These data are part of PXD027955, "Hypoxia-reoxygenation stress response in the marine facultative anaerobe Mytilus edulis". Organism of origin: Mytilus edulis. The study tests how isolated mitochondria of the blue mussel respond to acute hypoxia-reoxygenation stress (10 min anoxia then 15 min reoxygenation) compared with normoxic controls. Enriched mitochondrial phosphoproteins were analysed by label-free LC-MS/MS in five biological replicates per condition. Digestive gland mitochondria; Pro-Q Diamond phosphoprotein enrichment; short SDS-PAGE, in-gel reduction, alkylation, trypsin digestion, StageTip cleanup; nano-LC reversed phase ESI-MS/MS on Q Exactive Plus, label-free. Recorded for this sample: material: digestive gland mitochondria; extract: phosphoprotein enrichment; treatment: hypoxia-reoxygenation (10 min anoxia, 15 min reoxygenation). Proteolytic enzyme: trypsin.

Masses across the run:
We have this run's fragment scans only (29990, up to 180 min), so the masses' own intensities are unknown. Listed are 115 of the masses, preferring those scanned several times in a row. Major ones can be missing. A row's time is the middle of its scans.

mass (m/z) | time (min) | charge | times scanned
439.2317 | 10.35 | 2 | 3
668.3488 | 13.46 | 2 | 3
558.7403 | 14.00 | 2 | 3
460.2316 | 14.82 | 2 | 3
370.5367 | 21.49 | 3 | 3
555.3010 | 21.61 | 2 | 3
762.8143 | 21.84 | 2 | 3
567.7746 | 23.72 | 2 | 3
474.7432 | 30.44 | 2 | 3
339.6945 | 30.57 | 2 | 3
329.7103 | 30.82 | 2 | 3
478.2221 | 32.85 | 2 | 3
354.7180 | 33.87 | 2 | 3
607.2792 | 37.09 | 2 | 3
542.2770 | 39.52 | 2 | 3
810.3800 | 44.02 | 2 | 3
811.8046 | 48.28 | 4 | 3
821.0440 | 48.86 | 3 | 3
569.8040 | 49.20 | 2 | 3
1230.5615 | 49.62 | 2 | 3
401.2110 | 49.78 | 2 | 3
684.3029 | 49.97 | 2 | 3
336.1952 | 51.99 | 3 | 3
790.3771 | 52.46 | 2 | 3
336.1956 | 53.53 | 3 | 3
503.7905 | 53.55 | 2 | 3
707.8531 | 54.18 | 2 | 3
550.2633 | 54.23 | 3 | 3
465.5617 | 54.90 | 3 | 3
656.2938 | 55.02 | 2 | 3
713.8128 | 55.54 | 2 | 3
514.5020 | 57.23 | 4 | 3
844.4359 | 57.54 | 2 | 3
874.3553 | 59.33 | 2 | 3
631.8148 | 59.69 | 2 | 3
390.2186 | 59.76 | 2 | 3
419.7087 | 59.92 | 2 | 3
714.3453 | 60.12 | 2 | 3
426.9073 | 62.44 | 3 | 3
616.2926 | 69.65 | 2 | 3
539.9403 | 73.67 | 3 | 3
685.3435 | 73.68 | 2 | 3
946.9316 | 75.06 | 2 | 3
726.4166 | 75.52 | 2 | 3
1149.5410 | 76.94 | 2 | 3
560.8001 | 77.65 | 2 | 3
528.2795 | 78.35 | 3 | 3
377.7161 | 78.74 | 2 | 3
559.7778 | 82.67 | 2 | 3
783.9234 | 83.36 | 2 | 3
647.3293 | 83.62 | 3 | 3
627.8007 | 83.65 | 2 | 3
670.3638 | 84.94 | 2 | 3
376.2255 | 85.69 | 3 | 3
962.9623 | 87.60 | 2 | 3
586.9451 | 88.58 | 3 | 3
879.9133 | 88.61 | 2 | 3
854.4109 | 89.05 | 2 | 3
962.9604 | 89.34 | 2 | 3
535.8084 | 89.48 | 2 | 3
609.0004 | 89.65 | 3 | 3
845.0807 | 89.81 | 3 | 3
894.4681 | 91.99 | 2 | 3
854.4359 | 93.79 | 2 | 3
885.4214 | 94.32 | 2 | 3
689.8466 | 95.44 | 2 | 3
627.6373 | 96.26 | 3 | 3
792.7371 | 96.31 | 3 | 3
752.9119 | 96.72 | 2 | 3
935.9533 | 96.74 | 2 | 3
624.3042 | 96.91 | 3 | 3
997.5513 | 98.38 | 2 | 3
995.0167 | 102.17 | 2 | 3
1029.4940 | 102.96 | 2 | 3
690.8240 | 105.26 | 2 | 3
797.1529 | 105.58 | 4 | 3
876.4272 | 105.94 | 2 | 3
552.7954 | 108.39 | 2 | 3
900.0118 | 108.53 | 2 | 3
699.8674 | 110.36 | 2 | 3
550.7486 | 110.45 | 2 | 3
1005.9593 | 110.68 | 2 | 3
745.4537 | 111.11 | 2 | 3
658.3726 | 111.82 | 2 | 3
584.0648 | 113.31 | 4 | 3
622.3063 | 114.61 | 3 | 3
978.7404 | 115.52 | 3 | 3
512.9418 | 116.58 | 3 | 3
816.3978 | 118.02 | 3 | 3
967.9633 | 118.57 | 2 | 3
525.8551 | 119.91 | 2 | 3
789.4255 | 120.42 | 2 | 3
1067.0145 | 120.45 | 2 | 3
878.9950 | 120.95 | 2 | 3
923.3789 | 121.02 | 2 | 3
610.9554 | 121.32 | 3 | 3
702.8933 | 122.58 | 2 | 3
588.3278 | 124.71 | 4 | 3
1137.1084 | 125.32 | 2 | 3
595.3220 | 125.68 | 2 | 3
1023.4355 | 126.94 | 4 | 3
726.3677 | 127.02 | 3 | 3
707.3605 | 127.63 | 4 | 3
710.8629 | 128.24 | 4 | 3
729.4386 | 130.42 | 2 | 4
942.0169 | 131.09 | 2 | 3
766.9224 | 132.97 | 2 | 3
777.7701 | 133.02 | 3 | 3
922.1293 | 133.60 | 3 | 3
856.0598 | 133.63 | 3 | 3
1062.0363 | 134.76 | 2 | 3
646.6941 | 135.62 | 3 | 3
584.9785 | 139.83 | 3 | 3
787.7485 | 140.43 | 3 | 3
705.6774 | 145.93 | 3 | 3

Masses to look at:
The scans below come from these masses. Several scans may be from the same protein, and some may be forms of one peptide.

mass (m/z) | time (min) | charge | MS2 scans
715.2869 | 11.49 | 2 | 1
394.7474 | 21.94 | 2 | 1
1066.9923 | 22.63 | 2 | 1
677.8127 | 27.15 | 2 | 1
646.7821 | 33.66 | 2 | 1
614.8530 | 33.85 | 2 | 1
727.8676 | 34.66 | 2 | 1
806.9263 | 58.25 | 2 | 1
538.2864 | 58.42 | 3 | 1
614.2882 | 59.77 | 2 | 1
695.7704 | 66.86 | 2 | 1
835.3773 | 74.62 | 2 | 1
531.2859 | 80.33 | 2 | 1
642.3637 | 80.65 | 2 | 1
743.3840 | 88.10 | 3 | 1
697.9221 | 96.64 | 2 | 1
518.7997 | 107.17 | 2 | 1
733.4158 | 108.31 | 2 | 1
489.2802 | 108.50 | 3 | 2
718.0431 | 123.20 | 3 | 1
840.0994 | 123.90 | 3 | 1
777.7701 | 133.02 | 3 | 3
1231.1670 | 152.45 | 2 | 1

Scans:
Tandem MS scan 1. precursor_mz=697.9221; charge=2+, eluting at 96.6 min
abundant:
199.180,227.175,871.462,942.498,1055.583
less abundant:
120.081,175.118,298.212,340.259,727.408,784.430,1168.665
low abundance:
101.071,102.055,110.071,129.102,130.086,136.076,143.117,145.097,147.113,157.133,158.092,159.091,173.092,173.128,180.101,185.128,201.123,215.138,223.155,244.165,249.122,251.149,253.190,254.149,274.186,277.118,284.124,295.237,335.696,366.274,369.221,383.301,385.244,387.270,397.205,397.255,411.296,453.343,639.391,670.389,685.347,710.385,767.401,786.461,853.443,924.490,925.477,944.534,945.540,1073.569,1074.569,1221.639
Fragment ions:
102.055 immonium E
157.133 internal LA-CO
158.092 y1-NH3
175.118 y1
185.128 internal LA
199.180 a2
227.175 b2
274.186 y2
284.124 internal PGE
298.212 internal ILA
340.259 b3
385.244 internal ILAS
387.270 y3
397.205 internal PGEL
411.296 internal IILA
453.343 b4
670.389 y6
710.385 y7-NH3
727.408 y7
767.401 y8-NH3
784.430 y8
853.443 y9-H2O
871.462 y9
924.490 y10-H2O
925.477 y10-NH3
942.498 y10
1055.583 y11
1168.665 y12
Interpretation: LIILASGGPGELVR
Reliability: 0.99

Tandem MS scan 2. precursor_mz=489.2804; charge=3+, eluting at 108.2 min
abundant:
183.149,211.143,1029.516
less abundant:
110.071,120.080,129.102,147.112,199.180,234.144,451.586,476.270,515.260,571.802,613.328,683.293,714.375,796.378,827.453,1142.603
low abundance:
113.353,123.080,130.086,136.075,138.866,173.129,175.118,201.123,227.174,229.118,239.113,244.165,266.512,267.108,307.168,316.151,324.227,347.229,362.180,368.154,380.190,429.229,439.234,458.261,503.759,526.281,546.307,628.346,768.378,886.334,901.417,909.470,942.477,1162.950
Fragment ions:
110.071 immonium H
129.102 y1-H2O
130.086 y1-NH3
147.112 y1
173.129 internal LS-CO
183.149 a2
199.180 internal LL-CO
201.123 internal LS
211.143 b2
227.174 internal LL
229.118 internal DI
234.144 y2
239.113 internal TH
267.108 internal HE
307.168 y5++
316.151 internal LSD
324.227 b3
347.229 y3
362.180 internal HEI-H2O
368.154 internal THE
380.190 internal HEI
451.586 y12+++
458.261 y4-H2O
476.270 y4
515.260 y9++
526.281 internal PLLSD
571.802 y10++
613.328 y5
628.346 y11++
714.375 y6
827.453 y7
942.477 y8
1029.516 y9
1142.603 y10
Interpretation: IPLLSDITHEISK
Reliability: 0.99

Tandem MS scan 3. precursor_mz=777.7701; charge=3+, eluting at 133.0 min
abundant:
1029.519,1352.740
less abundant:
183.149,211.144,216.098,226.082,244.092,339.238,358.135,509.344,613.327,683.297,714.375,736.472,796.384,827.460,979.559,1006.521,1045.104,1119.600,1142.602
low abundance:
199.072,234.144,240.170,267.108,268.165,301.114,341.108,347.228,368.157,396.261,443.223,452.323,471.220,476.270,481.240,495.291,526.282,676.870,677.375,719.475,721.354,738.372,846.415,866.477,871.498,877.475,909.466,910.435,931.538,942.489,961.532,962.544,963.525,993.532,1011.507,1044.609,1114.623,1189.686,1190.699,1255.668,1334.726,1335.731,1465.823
Against scan 2, this peptide measures about 865.47 Da heavier. Shared peaks include scan 2's y3, y4, y5, y6, y7, y8, y9 and y10. Moved by the same mass: scan 2's b3 to 1189.686 (b12 here).
Fragment ions:
183.149 internal PI-CO
211.144 internal PI
216.098 a2
226.082 b2-H2O
234.144 y2
244.092 b2
267.108 internal HE
268.165 internal LGP
301.114 b3
339.238 internal PIK
341.108 b4-NH3
347.228 y3
358.135 b4
368.157 internal THE
396.261 internal GPIK
443.223 a5
452.323 internal PIKI
471.220 b5
476.270 y4
481.240 internal ITHE
526.282 internal PLLSD
613.327 y5
676.870 y12++
677.375 y12++ isotope
714.375 y6
721.354 b8-NH3
738.372 b8
827.460 y7
866.477 b9
942.489 y8
979.559 b10
1011.507 y9-H2O
1029.519 y9
1044.609 y20++
1045.104 y20++ isotope
1142.602 y10
1189.686 b12
1190.699 b12 isotope
1334.726 y12-H2O
1335.731 y12-H2O isotope
1352.740 y12
1465.823 y13
Interpretation: NEGGLGPIKIPLLSDITHEISK
Reliability: 0.99

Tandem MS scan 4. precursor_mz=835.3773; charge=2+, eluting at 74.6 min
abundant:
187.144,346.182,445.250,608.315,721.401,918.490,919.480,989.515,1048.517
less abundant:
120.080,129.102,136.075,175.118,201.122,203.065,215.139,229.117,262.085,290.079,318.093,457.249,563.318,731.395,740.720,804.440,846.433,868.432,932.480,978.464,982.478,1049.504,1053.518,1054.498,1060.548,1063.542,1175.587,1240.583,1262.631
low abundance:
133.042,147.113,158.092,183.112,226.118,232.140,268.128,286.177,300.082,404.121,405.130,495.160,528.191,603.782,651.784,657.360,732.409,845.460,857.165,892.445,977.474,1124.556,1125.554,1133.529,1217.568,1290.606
Fragment ions:
136.075 immonium Y
158.092 y1-NH3
175.118 y1
201.122 a2
229.117 b2
232.140 y2
300.082 internal DSD-H2O
318.093 internal DSD
346.182 y3
445.250 y4
528.191 b5-H2O
608.315 y5
721.401 y6
804.440 y7-CH4SO
868.432 y7
982.478 y8
989.515 y9-CH4SO
1053.518 y9
1060.548 y10-CH4SO
1124.556 y10
1125.554 y10 isotope
1175.587 y11-CH4SO
1290.606 y12-CH4SO
Interpretation: LDSDDAANM(ox)LYVNGR
Reliability: 0.99

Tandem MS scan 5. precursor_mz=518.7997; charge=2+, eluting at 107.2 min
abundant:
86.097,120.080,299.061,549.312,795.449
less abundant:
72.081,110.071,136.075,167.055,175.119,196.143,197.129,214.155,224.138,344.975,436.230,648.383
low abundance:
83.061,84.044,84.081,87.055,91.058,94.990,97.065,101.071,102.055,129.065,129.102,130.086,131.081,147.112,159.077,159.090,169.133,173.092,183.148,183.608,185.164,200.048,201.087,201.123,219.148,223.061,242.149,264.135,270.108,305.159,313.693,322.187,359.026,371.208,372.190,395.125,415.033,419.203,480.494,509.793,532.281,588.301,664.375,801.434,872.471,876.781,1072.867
Fragment ions:
72.081 immonium V
84.044 immonium Q-NH3
86.097 immonium L/I
87.055 immonium N
101.071 a1
120.080 immonium F
175.119 y1
214.155 a2
224.138 b2-H2O
242.149 b2
305.159 y2-NH3
322.187 y2
371.208 b3-H2O
372.190 b3-NH3
419.203 y3-NH3
436.230 y3
509.793 prec-H2O++
532.281 y4-NH3
549.312 y4
648.383 y5
795.449 y6
Interpretation: QLFVLNFR
Reliability: 0.99

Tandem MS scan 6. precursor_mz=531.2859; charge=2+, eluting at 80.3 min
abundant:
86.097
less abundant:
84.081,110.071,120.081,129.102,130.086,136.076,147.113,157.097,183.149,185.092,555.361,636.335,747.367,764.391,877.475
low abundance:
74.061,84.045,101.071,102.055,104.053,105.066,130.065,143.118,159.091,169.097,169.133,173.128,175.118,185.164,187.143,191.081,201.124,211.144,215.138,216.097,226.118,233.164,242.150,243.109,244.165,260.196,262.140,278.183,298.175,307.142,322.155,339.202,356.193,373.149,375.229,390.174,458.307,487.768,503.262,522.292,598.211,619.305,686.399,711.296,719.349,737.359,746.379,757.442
Fragment ions:
84.045 immonium Q-NH3
84.081 immonium K-NH3
86.097 immonium L/I
101.071 immonium Q
120.081 immonium F
129.102 y1-H2O
130.086 y1-NH3
147.113 y1
157.097 a2
183.149 internal PI-CO
185.092 b2
211.144 internal PI
242.150 internal IQ
243.109 internal QN
262.140 y2
298.175 b3
339.202 internal PIQ
356.193 internal IQN
390.174 internal QNF
487.768 y8++
503.262 internal IQNF
522.292 y4
619.305 y5-NH3
636.335 y5
746.379 y6-H2O
747.367 y6-NH3
764.391 y6
877.475 y7
Interpretation: SPIQNFLDK
Reliability: 0.99
Another precursor seems to contribute: IGHADVGSVAMPAVLR (3+, m/z 531.62): y1 175.118, y4 458.307, y5 555.361, y6 686.399, b8 737.359, y7 757.442

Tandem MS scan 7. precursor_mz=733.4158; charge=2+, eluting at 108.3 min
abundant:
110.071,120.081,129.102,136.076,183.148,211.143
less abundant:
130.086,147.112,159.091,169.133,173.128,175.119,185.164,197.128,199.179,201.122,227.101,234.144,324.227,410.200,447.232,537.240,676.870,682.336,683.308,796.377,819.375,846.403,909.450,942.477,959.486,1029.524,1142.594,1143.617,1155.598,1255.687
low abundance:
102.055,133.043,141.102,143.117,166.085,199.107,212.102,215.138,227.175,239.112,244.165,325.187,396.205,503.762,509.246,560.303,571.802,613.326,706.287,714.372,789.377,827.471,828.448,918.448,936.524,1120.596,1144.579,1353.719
The same neutral mass as scan 2, in a different charge state and at about the same time. The peaks in common include scan 2's y2, y5, y6, y7, y8, y9, y10 and y10++.
Fragment ions:
102.055 immonium E
110.071 immonium H
129.102 y1-H2O
130.086 y1-NH3
147.112 y1
173.128 internal LS-CO
183.148 a2
197.128 internal IT-H2O
199.179 internal LL-CO
201.122 internal LS
211.143 b2
215.138 internal IT
227.175 internal LL
234.144 y2
239.112 internal TH
324.227 b3
560.303 b10++
571.802 y10++
613.326 y5
676.870 y12++
714.372 y6
827.471 y7
942.477 y8
1029.524 y9
1142.594 y10
1255.687 y11
Interpretation: IPLLSDITHEISK
Reliability: 0.99

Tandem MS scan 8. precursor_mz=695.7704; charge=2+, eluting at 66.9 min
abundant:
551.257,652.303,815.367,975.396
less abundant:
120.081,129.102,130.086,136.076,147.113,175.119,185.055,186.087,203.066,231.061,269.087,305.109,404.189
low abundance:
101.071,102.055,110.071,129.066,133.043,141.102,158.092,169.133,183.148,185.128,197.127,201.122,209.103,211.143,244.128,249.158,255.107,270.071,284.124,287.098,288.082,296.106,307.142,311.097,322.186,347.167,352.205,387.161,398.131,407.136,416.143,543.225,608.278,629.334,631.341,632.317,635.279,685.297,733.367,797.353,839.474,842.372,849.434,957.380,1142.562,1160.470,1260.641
Fragment ions:
101.071 immonium Q
120.081 immonium F
133.043 immonium C(cam)
136.076 immonium Y
158.092 y1-NH3
175.119 y1
186.087 internal GQ
203.066 a2
231.061 b2
270.071 b3-H2O
288.082 b3
347.167 y3
387.161 y4-NH3
398.131 b4-H2O
404.189 y4
416.143 b4
543.225 y9-H2O++
551.257 y5
635.279 y6-NH3
652.303 y6
797.353 y7-H2O
815.367 y7
957.380 y8-H2O
975.396 y8
1160.470 y10
Interpretation: DDGQC(cam)YTFGGDR
Reliability: 0.99

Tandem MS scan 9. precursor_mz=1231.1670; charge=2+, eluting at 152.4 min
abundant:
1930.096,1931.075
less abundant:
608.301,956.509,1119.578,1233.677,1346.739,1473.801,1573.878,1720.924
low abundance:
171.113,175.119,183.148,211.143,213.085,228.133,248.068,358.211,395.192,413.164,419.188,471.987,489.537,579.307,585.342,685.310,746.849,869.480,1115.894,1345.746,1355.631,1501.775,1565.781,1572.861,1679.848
Fragment ions:
171.113 b2
175.119 y1
358.211 internal PLF
585.342 internal PLFVQ
869.480 y7
956.509 y8
1119.578 y9
1345.746 y11
1346.739 y11 isotope
1473.801 y12
1572.861 y13
1573.878 y13 isotope
1930.096 y16
Interpretation: GLSC(cam)IPLFVQLLYSPIENIQR as its M+1 isotope
Reliability: 0.80
Also possible: GLSC(cam)IPLFVQ(deam)LLYSPIENIQR (prob. 0.05)

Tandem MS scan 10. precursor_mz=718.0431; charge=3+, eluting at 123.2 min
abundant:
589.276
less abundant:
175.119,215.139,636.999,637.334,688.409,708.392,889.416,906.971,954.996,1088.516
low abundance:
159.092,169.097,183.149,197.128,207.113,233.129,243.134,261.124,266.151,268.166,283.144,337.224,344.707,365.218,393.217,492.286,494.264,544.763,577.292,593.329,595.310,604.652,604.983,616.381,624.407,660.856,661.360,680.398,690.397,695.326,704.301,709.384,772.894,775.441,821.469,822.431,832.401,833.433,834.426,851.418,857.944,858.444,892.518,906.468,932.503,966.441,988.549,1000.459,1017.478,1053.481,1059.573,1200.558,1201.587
Fragment ions: nothing assigned
Interpretation: unknown

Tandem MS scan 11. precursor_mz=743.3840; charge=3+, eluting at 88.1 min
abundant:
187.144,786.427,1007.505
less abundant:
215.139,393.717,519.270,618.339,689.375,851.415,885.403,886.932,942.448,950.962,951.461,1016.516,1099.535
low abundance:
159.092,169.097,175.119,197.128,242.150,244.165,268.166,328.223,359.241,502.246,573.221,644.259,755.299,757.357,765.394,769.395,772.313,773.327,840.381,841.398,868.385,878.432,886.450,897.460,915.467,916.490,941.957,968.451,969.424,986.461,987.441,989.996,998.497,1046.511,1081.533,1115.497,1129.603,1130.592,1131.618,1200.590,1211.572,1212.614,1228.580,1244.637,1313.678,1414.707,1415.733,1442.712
Fragment ions:
169.097 internal PA
175.119 y1
187.144 a2
197.128 b2-H2O
215.139 b2
242.150 internal LQ
268.166 internal PAV
328.223 b3
359.241 y3
393.717 y7++
502.246 y4-NH3
519.270 y4
618.339 y5
689.375 y6
765.394 y13++
769.395 y7-NH3
786.427 y7
851.415 y15++
886.932 y16++
897.460 y8-H2O
915.467 y8
941.957 y17-H2O++
942.448 y17-NH3++
950.962 y17++
951.461 y17++ isotope
1007.505 y18++
1016.516 y9
1081.533 b10-H2O
1099.535 b10
1129.603 y10
1212.614 b11
1244.637 y11
1313.678 b12
1414.707 a13
1442.712 b13
Interpretation: TILQAGDREDITEPAVC(cam)ALR
Reliability: 0.99

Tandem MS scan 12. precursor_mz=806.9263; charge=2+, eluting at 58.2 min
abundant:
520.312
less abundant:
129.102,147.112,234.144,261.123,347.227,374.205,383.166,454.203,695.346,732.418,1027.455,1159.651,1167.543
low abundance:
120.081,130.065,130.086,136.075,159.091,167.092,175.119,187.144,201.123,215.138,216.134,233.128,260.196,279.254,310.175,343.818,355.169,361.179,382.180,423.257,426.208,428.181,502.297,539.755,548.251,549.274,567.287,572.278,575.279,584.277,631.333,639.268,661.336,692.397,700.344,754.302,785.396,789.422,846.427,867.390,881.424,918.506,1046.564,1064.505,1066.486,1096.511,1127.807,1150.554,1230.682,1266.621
Fragment ions:
129.102 y1-H2O
130.086 y1-NH3
147.112 y1
159.091 immonium W
201.123 internal IS
216.134 y2-H2O
234.144 y2
347.227 y3
355.169 a4
383.166 b4
426.208 a5
454.203 b5
539.755 b10-H2O++
549.274 b6-H2O
567.287 b6
575.279 b11-H2O++
584.277 b11++
695.346 b7
732.418 y7
881.424 b8
918.506 y8
1046.564 y9
1096.511 b10
1159.651 y10
1167.543 b11
1230.682 y11
1266.621 b12
Interpretation: TSGHAIQWSQAVISK
Reliability: 0.99

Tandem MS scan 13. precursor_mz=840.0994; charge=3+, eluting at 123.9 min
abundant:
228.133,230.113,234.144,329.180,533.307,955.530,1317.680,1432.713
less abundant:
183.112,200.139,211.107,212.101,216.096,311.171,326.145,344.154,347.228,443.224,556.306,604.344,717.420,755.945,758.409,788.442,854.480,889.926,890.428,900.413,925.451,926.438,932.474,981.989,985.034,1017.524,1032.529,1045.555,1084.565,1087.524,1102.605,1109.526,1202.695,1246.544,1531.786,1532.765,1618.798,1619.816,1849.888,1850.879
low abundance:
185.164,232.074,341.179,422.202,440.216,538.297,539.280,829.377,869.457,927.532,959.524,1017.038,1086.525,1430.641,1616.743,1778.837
Fragment ions:
200.139 a2
211.107 b2-NH3
212.101 internal TQ-H2O
216.096 internal NT
228.133 b2
230.113 internal TQ
232.074 internal AC(cam)
234.144 y2
311.171 b3-H2O
326.145 internal NTQ-H2O
329.180 b3
344.154 internal NTQ
347.228 y3
440.216 b4-NH3
443.224 internal NTQV
533.307 y4
538.297 b5-H2O
539.280 b5-NH3
556.306 b5
604.344 y5
717.420 y6
854.480 y7
889.926 y15++
890.428 y15++ isotope
925.451 y16++
955.530 y8
981.989 y17++
1086.525 b19++
1102.605 y9
1317.680 y11
1432.713 y12
1531.786 y13
1618.798 y14
1778.837 y15
1849.888 y16
1850.879 y16 isotope
Interpretation: INTQVIAC(cam)SVDSQFTHLAWISK
Reliability: 0.99

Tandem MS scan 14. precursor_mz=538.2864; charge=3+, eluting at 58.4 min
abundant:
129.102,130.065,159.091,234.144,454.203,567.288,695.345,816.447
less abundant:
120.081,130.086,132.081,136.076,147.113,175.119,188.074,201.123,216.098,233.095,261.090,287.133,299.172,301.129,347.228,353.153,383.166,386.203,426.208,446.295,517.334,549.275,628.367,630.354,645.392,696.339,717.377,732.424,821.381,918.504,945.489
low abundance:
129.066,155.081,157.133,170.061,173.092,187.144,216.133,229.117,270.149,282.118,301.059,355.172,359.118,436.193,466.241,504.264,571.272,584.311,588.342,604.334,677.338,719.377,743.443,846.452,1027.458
The same neutral mass as scan 12, at another charge and at about the same time. Shared peaks include that scan's b5, b6, b7, y1, y2, y3, y7 and y8.
Fragment ions:
129.102 y1-H2O
130.086 y1-NH3
147.113 y1
159.091 immonium W
201.123 internal IS
216.098 internal SQ
216.133 y2-H2O
234.144 y2
282.118 internal SGH
287.133 internal SQA
299.172 internal QAV
347.228 y3
353.153 internal SGHA
355.172 a4
383.166 b4
386.203 internal SQAV
426.208 a5
436.193 b5-H2O
446.295 y4
454.203 b5
517.334 y5
549.275 b6-H2O
567.288 b6
628.367 y6-NH3
645.392 y6
677.338 b7-H2O
695.345 b7
732.424 y7
918.504 y8
Interpretation: TSGHAIQWSQAVISK
Reliability: 0.99

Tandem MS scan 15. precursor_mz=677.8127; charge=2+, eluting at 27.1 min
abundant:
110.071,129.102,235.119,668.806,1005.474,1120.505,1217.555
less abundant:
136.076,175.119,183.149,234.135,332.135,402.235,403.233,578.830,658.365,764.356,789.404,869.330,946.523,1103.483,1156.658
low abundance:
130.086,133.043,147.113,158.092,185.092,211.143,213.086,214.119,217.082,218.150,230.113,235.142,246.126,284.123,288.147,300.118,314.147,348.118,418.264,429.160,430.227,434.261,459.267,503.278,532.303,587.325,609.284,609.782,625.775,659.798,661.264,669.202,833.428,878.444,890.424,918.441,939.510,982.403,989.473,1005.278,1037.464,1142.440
Fragment ions:
110.071 immonium H
158.092 y1-NH3
175.119 y1
185.092 internal PD-CO
213.086 internal PD
217.082 internal SE
235.119 b2
300.118 internal PDS
314.147 internal AQN
332.135 b3-H2O
429.160 internal PDSE
459.267 y4
587.325 y5
609.284 y11++
609.782 y11++ isotope
658.365 y6
668.806 prec-H2O++
789.404 y7
918.441 y8
1005.474 y9
1103.483 y10-NH3
1120.505 y10
1217.555 y11
Interpretation: HPDSEMAQNAVR
Reliability: 0.99

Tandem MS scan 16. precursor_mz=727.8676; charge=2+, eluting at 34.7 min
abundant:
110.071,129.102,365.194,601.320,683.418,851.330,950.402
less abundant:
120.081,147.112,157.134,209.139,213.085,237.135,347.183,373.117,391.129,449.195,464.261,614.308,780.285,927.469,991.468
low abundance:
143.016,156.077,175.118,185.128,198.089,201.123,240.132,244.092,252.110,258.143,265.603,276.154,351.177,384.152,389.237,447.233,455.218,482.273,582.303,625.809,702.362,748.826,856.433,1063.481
Fragment ions:
110.071 immonium H
129.102 y1-H2O
147.112 y1
258.143 y2-H2O
276.154 y2
347.183 b3-H2O
351.177 internal NHV
365.194 b3
389.237 y3
447.233 b4-NH3
464.261 b4
582.303 y11-CH4SO++
601.320 y5
614.308 y11++
702.362 y6
856.433 y8-CH4SO
927.469 y9-CH4SO
991.468 y9
Interpretation: INHVAM(ox)ATPDIEK
Reliability: 0.99

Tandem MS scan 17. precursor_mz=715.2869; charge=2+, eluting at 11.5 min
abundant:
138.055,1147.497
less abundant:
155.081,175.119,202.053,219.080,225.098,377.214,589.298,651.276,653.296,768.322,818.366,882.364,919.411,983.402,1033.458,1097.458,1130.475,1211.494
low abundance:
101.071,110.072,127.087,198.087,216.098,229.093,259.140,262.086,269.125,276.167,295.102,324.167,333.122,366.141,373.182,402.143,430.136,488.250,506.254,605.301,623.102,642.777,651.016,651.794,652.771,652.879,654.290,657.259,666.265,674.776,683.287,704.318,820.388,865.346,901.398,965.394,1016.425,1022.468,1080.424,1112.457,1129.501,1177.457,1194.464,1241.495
Fragment ions:
155.081 b2-CH4SO
175.119 y1
219.080 b2
259.140 y2-NH3
269.125 b3-CH4SO
276.167 y2
333.122 b3
377.214 y3
430.136 b4-NH3
488.250 y4-H2O
506.254 y4
653.296 y5
683.287 prec-CH4SO++
704.318 y6-CH4SO
768.322 y6
818.366 y7-CH4SO
865.346 y7-NH3
882.364 y7
919.411 y8-CH4SO
965.394 y8-H2O
983.402 y8
1033.458 y9-CH4SO
1080.424 y9-NH3
1097.458 y9
1147.497 y10-CH4SO
1194.464 y10-NH3
1211.494 y10
Interpretation: AM(ox)NNTNDM(ox)ETTR
Reliability: 0.99

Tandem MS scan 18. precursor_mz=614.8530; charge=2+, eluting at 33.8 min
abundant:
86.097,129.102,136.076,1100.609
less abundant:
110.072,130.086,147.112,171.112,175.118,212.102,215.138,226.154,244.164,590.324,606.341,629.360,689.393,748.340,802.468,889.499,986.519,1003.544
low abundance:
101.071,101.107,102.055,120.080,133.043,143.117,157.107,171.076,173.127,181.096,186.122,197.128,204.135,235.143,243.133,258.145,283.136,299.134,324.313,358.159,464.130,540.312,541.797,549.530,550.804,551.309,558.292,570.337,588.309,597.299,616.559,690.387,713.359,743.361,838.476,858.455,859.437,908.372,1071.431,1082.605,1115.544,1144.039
Fragment ions:
86.097 immonium L/I
101.107 a1
157.107 y1-H2O
175.118 y1
226.154 b2
299.134 internal PNS
540.312 b5
541.797 y10-H2O++
550.804 y10++
551.309 y10++ isotope
590.324 y5
606.341 prec-NH3++
689.393 y6
802.468 y7
889.499 y8
986.519 y9-NH3
1003.544 y9
1100.609 y10
Interpretation: KPNSIVSNITR
Reliability: 0.99

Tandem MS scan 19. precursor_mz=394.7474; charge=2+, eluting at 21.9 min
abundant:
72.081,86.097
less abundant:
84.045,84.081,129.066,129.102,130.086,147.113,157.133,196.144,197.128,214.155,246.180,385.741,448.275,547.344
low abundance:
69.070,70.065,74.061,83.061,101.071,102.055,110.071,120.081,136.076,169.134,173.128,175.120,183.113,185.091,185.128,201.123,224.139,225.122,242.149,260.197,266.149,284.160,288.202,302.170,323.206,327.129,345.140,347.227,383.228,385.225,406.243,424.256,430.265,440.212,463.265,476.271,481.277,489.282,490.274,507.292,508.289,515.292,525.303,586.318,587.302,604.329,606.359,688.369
Fragment ions:
72.081 immonium V
74.061 immonium T
84.045 immonium Q-NH3
84.081 immonium K-NH3
86.097 immonium L/I
101.071 a1
129.102 y1-H2O
130.086 y1-NH3
147.113 y1
173.128 internal TV-CO
183.113 internal TV-H2O
201.123 internal TV
214.155 a2
224.139 b2-H2O
225.122 b2-NH3
242.149 b2
246.180 y2
284.160 internal TVT-H2O
302.170 internal TVT
347.227 y3
385.741 prec-H2O++
424.256 b4-H2O
525.303 b5-H2O
547.344 y5
Interpretation: QLTVTVK
Reliability: 0.35

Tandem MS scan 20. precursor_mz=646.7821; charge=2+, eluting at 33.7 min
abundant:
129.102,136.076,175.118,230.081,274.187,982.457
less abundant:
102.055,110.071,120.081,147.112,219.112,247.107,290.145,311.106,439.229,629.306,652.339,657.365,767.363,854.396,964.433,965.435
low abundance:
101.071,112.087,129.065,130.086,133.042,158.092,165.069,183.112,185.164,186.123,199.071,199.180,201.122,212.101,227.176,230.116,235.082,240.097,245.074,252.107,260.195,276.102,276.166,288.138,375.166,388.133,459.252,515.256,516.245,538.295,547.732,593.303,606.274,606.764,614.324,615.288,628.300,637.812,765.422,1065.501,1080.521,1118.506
Fragment ions:
101.071 immonium Q
112.087 immonium R-NH3
136.076 immonium Y
158.092 y1-NH3
175.118 y1
247.107 b2-CH4SO
276.166 y2
311.106 b2
375.166 b3-CH4SO
439.229 y3
538.295 y4
652.339 y5
767.363 y6
854.396 y7
965.435 y8-NH3
982.457 y8
Interpretation: YM(ox)QSDNVYTR
Reliability: 0.99

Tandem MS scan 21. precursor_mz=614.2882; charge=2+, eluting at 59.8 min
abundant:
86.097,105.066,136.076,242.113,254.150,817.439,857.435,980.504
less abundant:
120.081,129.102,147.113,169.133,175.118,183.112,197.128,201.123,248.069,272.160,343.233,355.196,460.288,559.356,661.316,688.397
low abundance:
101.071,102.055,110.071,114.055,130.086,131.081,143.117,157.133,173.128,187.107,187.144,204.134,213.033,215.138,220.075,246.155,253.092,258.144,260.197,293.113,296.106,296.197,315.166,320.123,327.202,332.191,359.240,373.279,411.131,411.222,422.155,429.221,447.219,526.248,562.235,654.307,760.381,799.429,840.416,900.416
Fragment ions:
86.097 immonium L/I
102.055 immonium E
136.076 immonium Y
175.118 y1
220.075 a2
246.155 y2
248.069 b2
359.240 y3
411.131 b3
422.155 internal YEE
460.288 y4
559.356 y5
688.397 y6
799.429 y7-H2O
817.439 y7
980.504 y8
Interpretation: SC(cam)YEEVTLAR
Reliability: 0.99
Another precursor seems to contribute: ISAVPVVDDQGK (2+, m/z 614.33): y1 147.113, b2 201.123, y2 204.134, b3 272.160, y3 332.191, y4 447.219, y6 661.316, y7 760.381, y8 857.435

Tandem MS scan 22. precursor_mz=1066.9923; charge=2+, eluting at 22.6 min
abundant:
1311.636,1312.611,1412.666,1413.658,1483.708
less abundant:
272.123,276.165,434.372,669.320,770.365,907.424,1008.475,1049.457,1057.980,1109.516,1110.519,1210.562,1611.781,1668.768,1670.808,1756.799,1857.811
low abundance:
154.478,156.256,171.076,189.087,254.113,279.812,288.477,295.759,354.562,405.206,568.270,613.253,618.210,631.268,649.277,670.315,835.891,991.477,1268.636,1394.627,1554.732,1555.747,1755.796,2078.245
Fragment ions:
171.076 b2-H2O
189.087 b2
272.123 b3-H2O
276.165 y2
405.206 y3
568.270 y4
631.268 b8-H2O
649.277 b8
669.320 y5
770.365 y6
907.424 y7
1008.475 y8
1057.980 prec-NH3++
1109.516 y9
1110.519 y9 isotope
1210.562 y10
1311.636 y11
1412.666 y12
1413.658 y12 isotope
1483.708 y13
1554.732 y14
1555.747 y14 isotope
1611.781 y15
1668.768 y16
1755.796 y17
1756.799 y17 isotope
Interpretation: STTSSGGAATTTTTHTTYETR as its M+1 isotope
Reliability: 0.99

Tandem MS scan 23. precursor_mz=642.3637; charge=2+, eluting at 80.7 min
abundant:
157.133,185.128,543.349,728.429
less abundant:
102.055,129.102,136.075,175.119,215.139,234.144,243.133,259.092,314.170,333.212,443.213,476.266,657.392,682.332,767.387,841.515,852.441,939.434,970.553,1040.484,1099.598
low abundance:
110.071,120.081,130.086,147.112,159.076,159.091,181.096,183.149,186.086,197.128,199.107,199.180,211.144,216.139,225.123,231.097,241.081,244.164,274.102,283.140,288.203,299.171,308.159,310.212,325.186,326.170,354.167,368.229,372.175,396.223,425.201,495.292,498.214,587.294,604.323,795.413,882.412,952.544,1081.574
Fragment ions:
102.055 immonium E
129.102 y1-H2O
130.086 y1-NH3
147.112 y1
157.133 a2
183.149 internal PI-CO
185.128 b2
186.086 internal AN
211.144 internal PI
215.139 internal LE-CO
225.123 internal LE-H2O
231.097 internal EE-CO
234.144 y2
241.081 internal EE-H2O
243.133 internal LE
259.092 internal EE
283.140 internal ANP
299.171 internal IAN
310.212 internal PIV
314.170 b3
325.186 internal NPI
333.212 y3
354.167 internal LEE-H2O
372.175 internal LEE
396.223 internal IANP
425.201 b4-H2O
443.213 b4
543.349 y5
657.392 y6
728.429 y7
841.515 y8
952.544 y9-H2O
970.553 y9
1099.598 y10
Interpretation: ALEEIANPIVSK
Reliability: 0.75

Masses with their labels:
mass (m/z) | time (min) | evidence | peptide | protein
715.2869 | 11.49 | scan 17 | AM(ox)NNTNDM(ox)ETTR | CTNNB1 (A0A8S3S9Q1)
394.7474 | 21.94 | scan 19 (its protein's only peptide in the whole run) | QLTVTVK (only a guess) | Ig-like domain-containing protein (A0A8S3U5W9), if the peptide is right (rests on one peptide)
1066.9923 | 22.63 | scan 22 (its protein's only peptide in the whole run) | STTSSGGAATTTTTHTTYETR as its M+1 isotope | C2H2-type domain-containing protein (A0A8S3QA88) (rests on one peptide)
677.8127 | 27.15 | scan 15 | HPDSEMAQNAVR | CTNNB1 (A0A8S3S9Q1)
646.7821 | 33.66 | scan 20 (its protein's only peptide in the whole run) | YM(ox)QSDNVYTR | PPP4R1 (A0A8S3SFX2) (rests on one peptide)
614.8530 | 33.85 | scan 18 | KPNSIVSNITR | DDAH (A0A8S3RFL5)
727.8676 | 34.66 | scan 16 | INHVAM(ox)ATPDIEK | Methylmalonyl-CoA epimerase, mitochondrial (A0A8S3TZP0)
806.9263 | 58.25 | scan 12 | TSGHAIQWSQAVISK | Thioredoxin peroxidase (A0A8S3T933)
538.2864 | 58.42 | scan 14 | TSGHAIQWSQAVISK | Thioredoxin peroxidase (A0A8S3T933)
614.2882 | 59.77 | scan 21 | SC(cam)YEEVTLAR | Otopetrin-2 (A0A8S3VJZ8)
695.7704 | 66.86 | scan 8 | DDGQC(cam)YTFGGDR | Thioredoxin peroxidase (A0A8S3T933)
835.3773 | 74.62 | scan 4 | LDSDDAANM(ox)LYVNGR | DDAH (A0A8S3RFL5)
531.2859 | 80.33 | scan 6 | SPIQNFLDK | Methylmalonyl-CoA epimerase, mitochondrial (A0A8S3TZP0)
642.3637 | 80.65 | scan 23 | ALEEIANPIVSK (uncertain) | -
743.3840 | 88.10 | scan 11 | TILQAGDREDITEPAVC(cam)ALR | CTNNB1 (A0A8S3S9Q1)
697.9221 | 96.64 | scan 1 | LIILASGGPGELVR | CTNNB1 (A0A8S3S9Q1)
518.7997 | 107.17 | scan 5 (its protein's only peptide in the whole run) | QLFVLNFR | UPF0183 protein C16orf70 homolog,UPF0183 protein CG7083,UPF0183 protein C16orf70 (A0A8S3TWT3) (rests on one peptide)
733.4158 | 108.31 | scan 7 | IPLLSDITHEISK | Thioredoxin peroxidase (A0A8S3T933)
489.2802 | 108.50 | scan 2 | IPLLSDITHEISK | Thioredoxin peroxidase (A0A8S3T933)
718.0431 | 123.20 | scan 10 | no label | -
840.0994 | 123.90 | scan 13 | INTQVIAC(cam)SVDSQFTHLAWISK | Thioredoxin peroxidase (A0A8S3T933)
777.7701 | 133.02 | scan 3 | NEGGLGPIKIPLLSDITHEISK | Thioredoxin peroxidase (A0A8S3T933)
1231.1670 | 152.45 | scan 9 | GLSC(cam)IPLFVQLLYSPIENIQR as its M+1 isotope (uncertain) | CTNNB1 (A0A8S3S9Q1)

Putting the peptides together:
- Scans 1, 9, 11, 15 and 17: 5 peptides of CTNNB1 (MEDL_30816, A0A8S3S9Q1). These scans cover residues 82-93, 194-207, 331-350, 356-367 and 475-495 of its 686 residues.
- Scans 2, 3, 7, 8, 12, 13 and 14: 5 peptides of Thioredoxin peroxidase (MEDL_43228, A0A8S3T933). These scans cover residues 23-34, 52-66, 124-145 and 148-169 of its 257 residues.
- Scans 4 and 18: 2 peptides of DDAH (MEDL_20043, A0A8S3RFL5). These scans cover residues 215-229 and 281-291 of its 303 residues.
- Scans 6 and 16: 2 peptides of Methylmalonyl-CoA epimerase, mitochondrial (MEDL_51473, A0A8S3TZP0). These scans cover residues 40-52 and 98-106 of its 168 residues.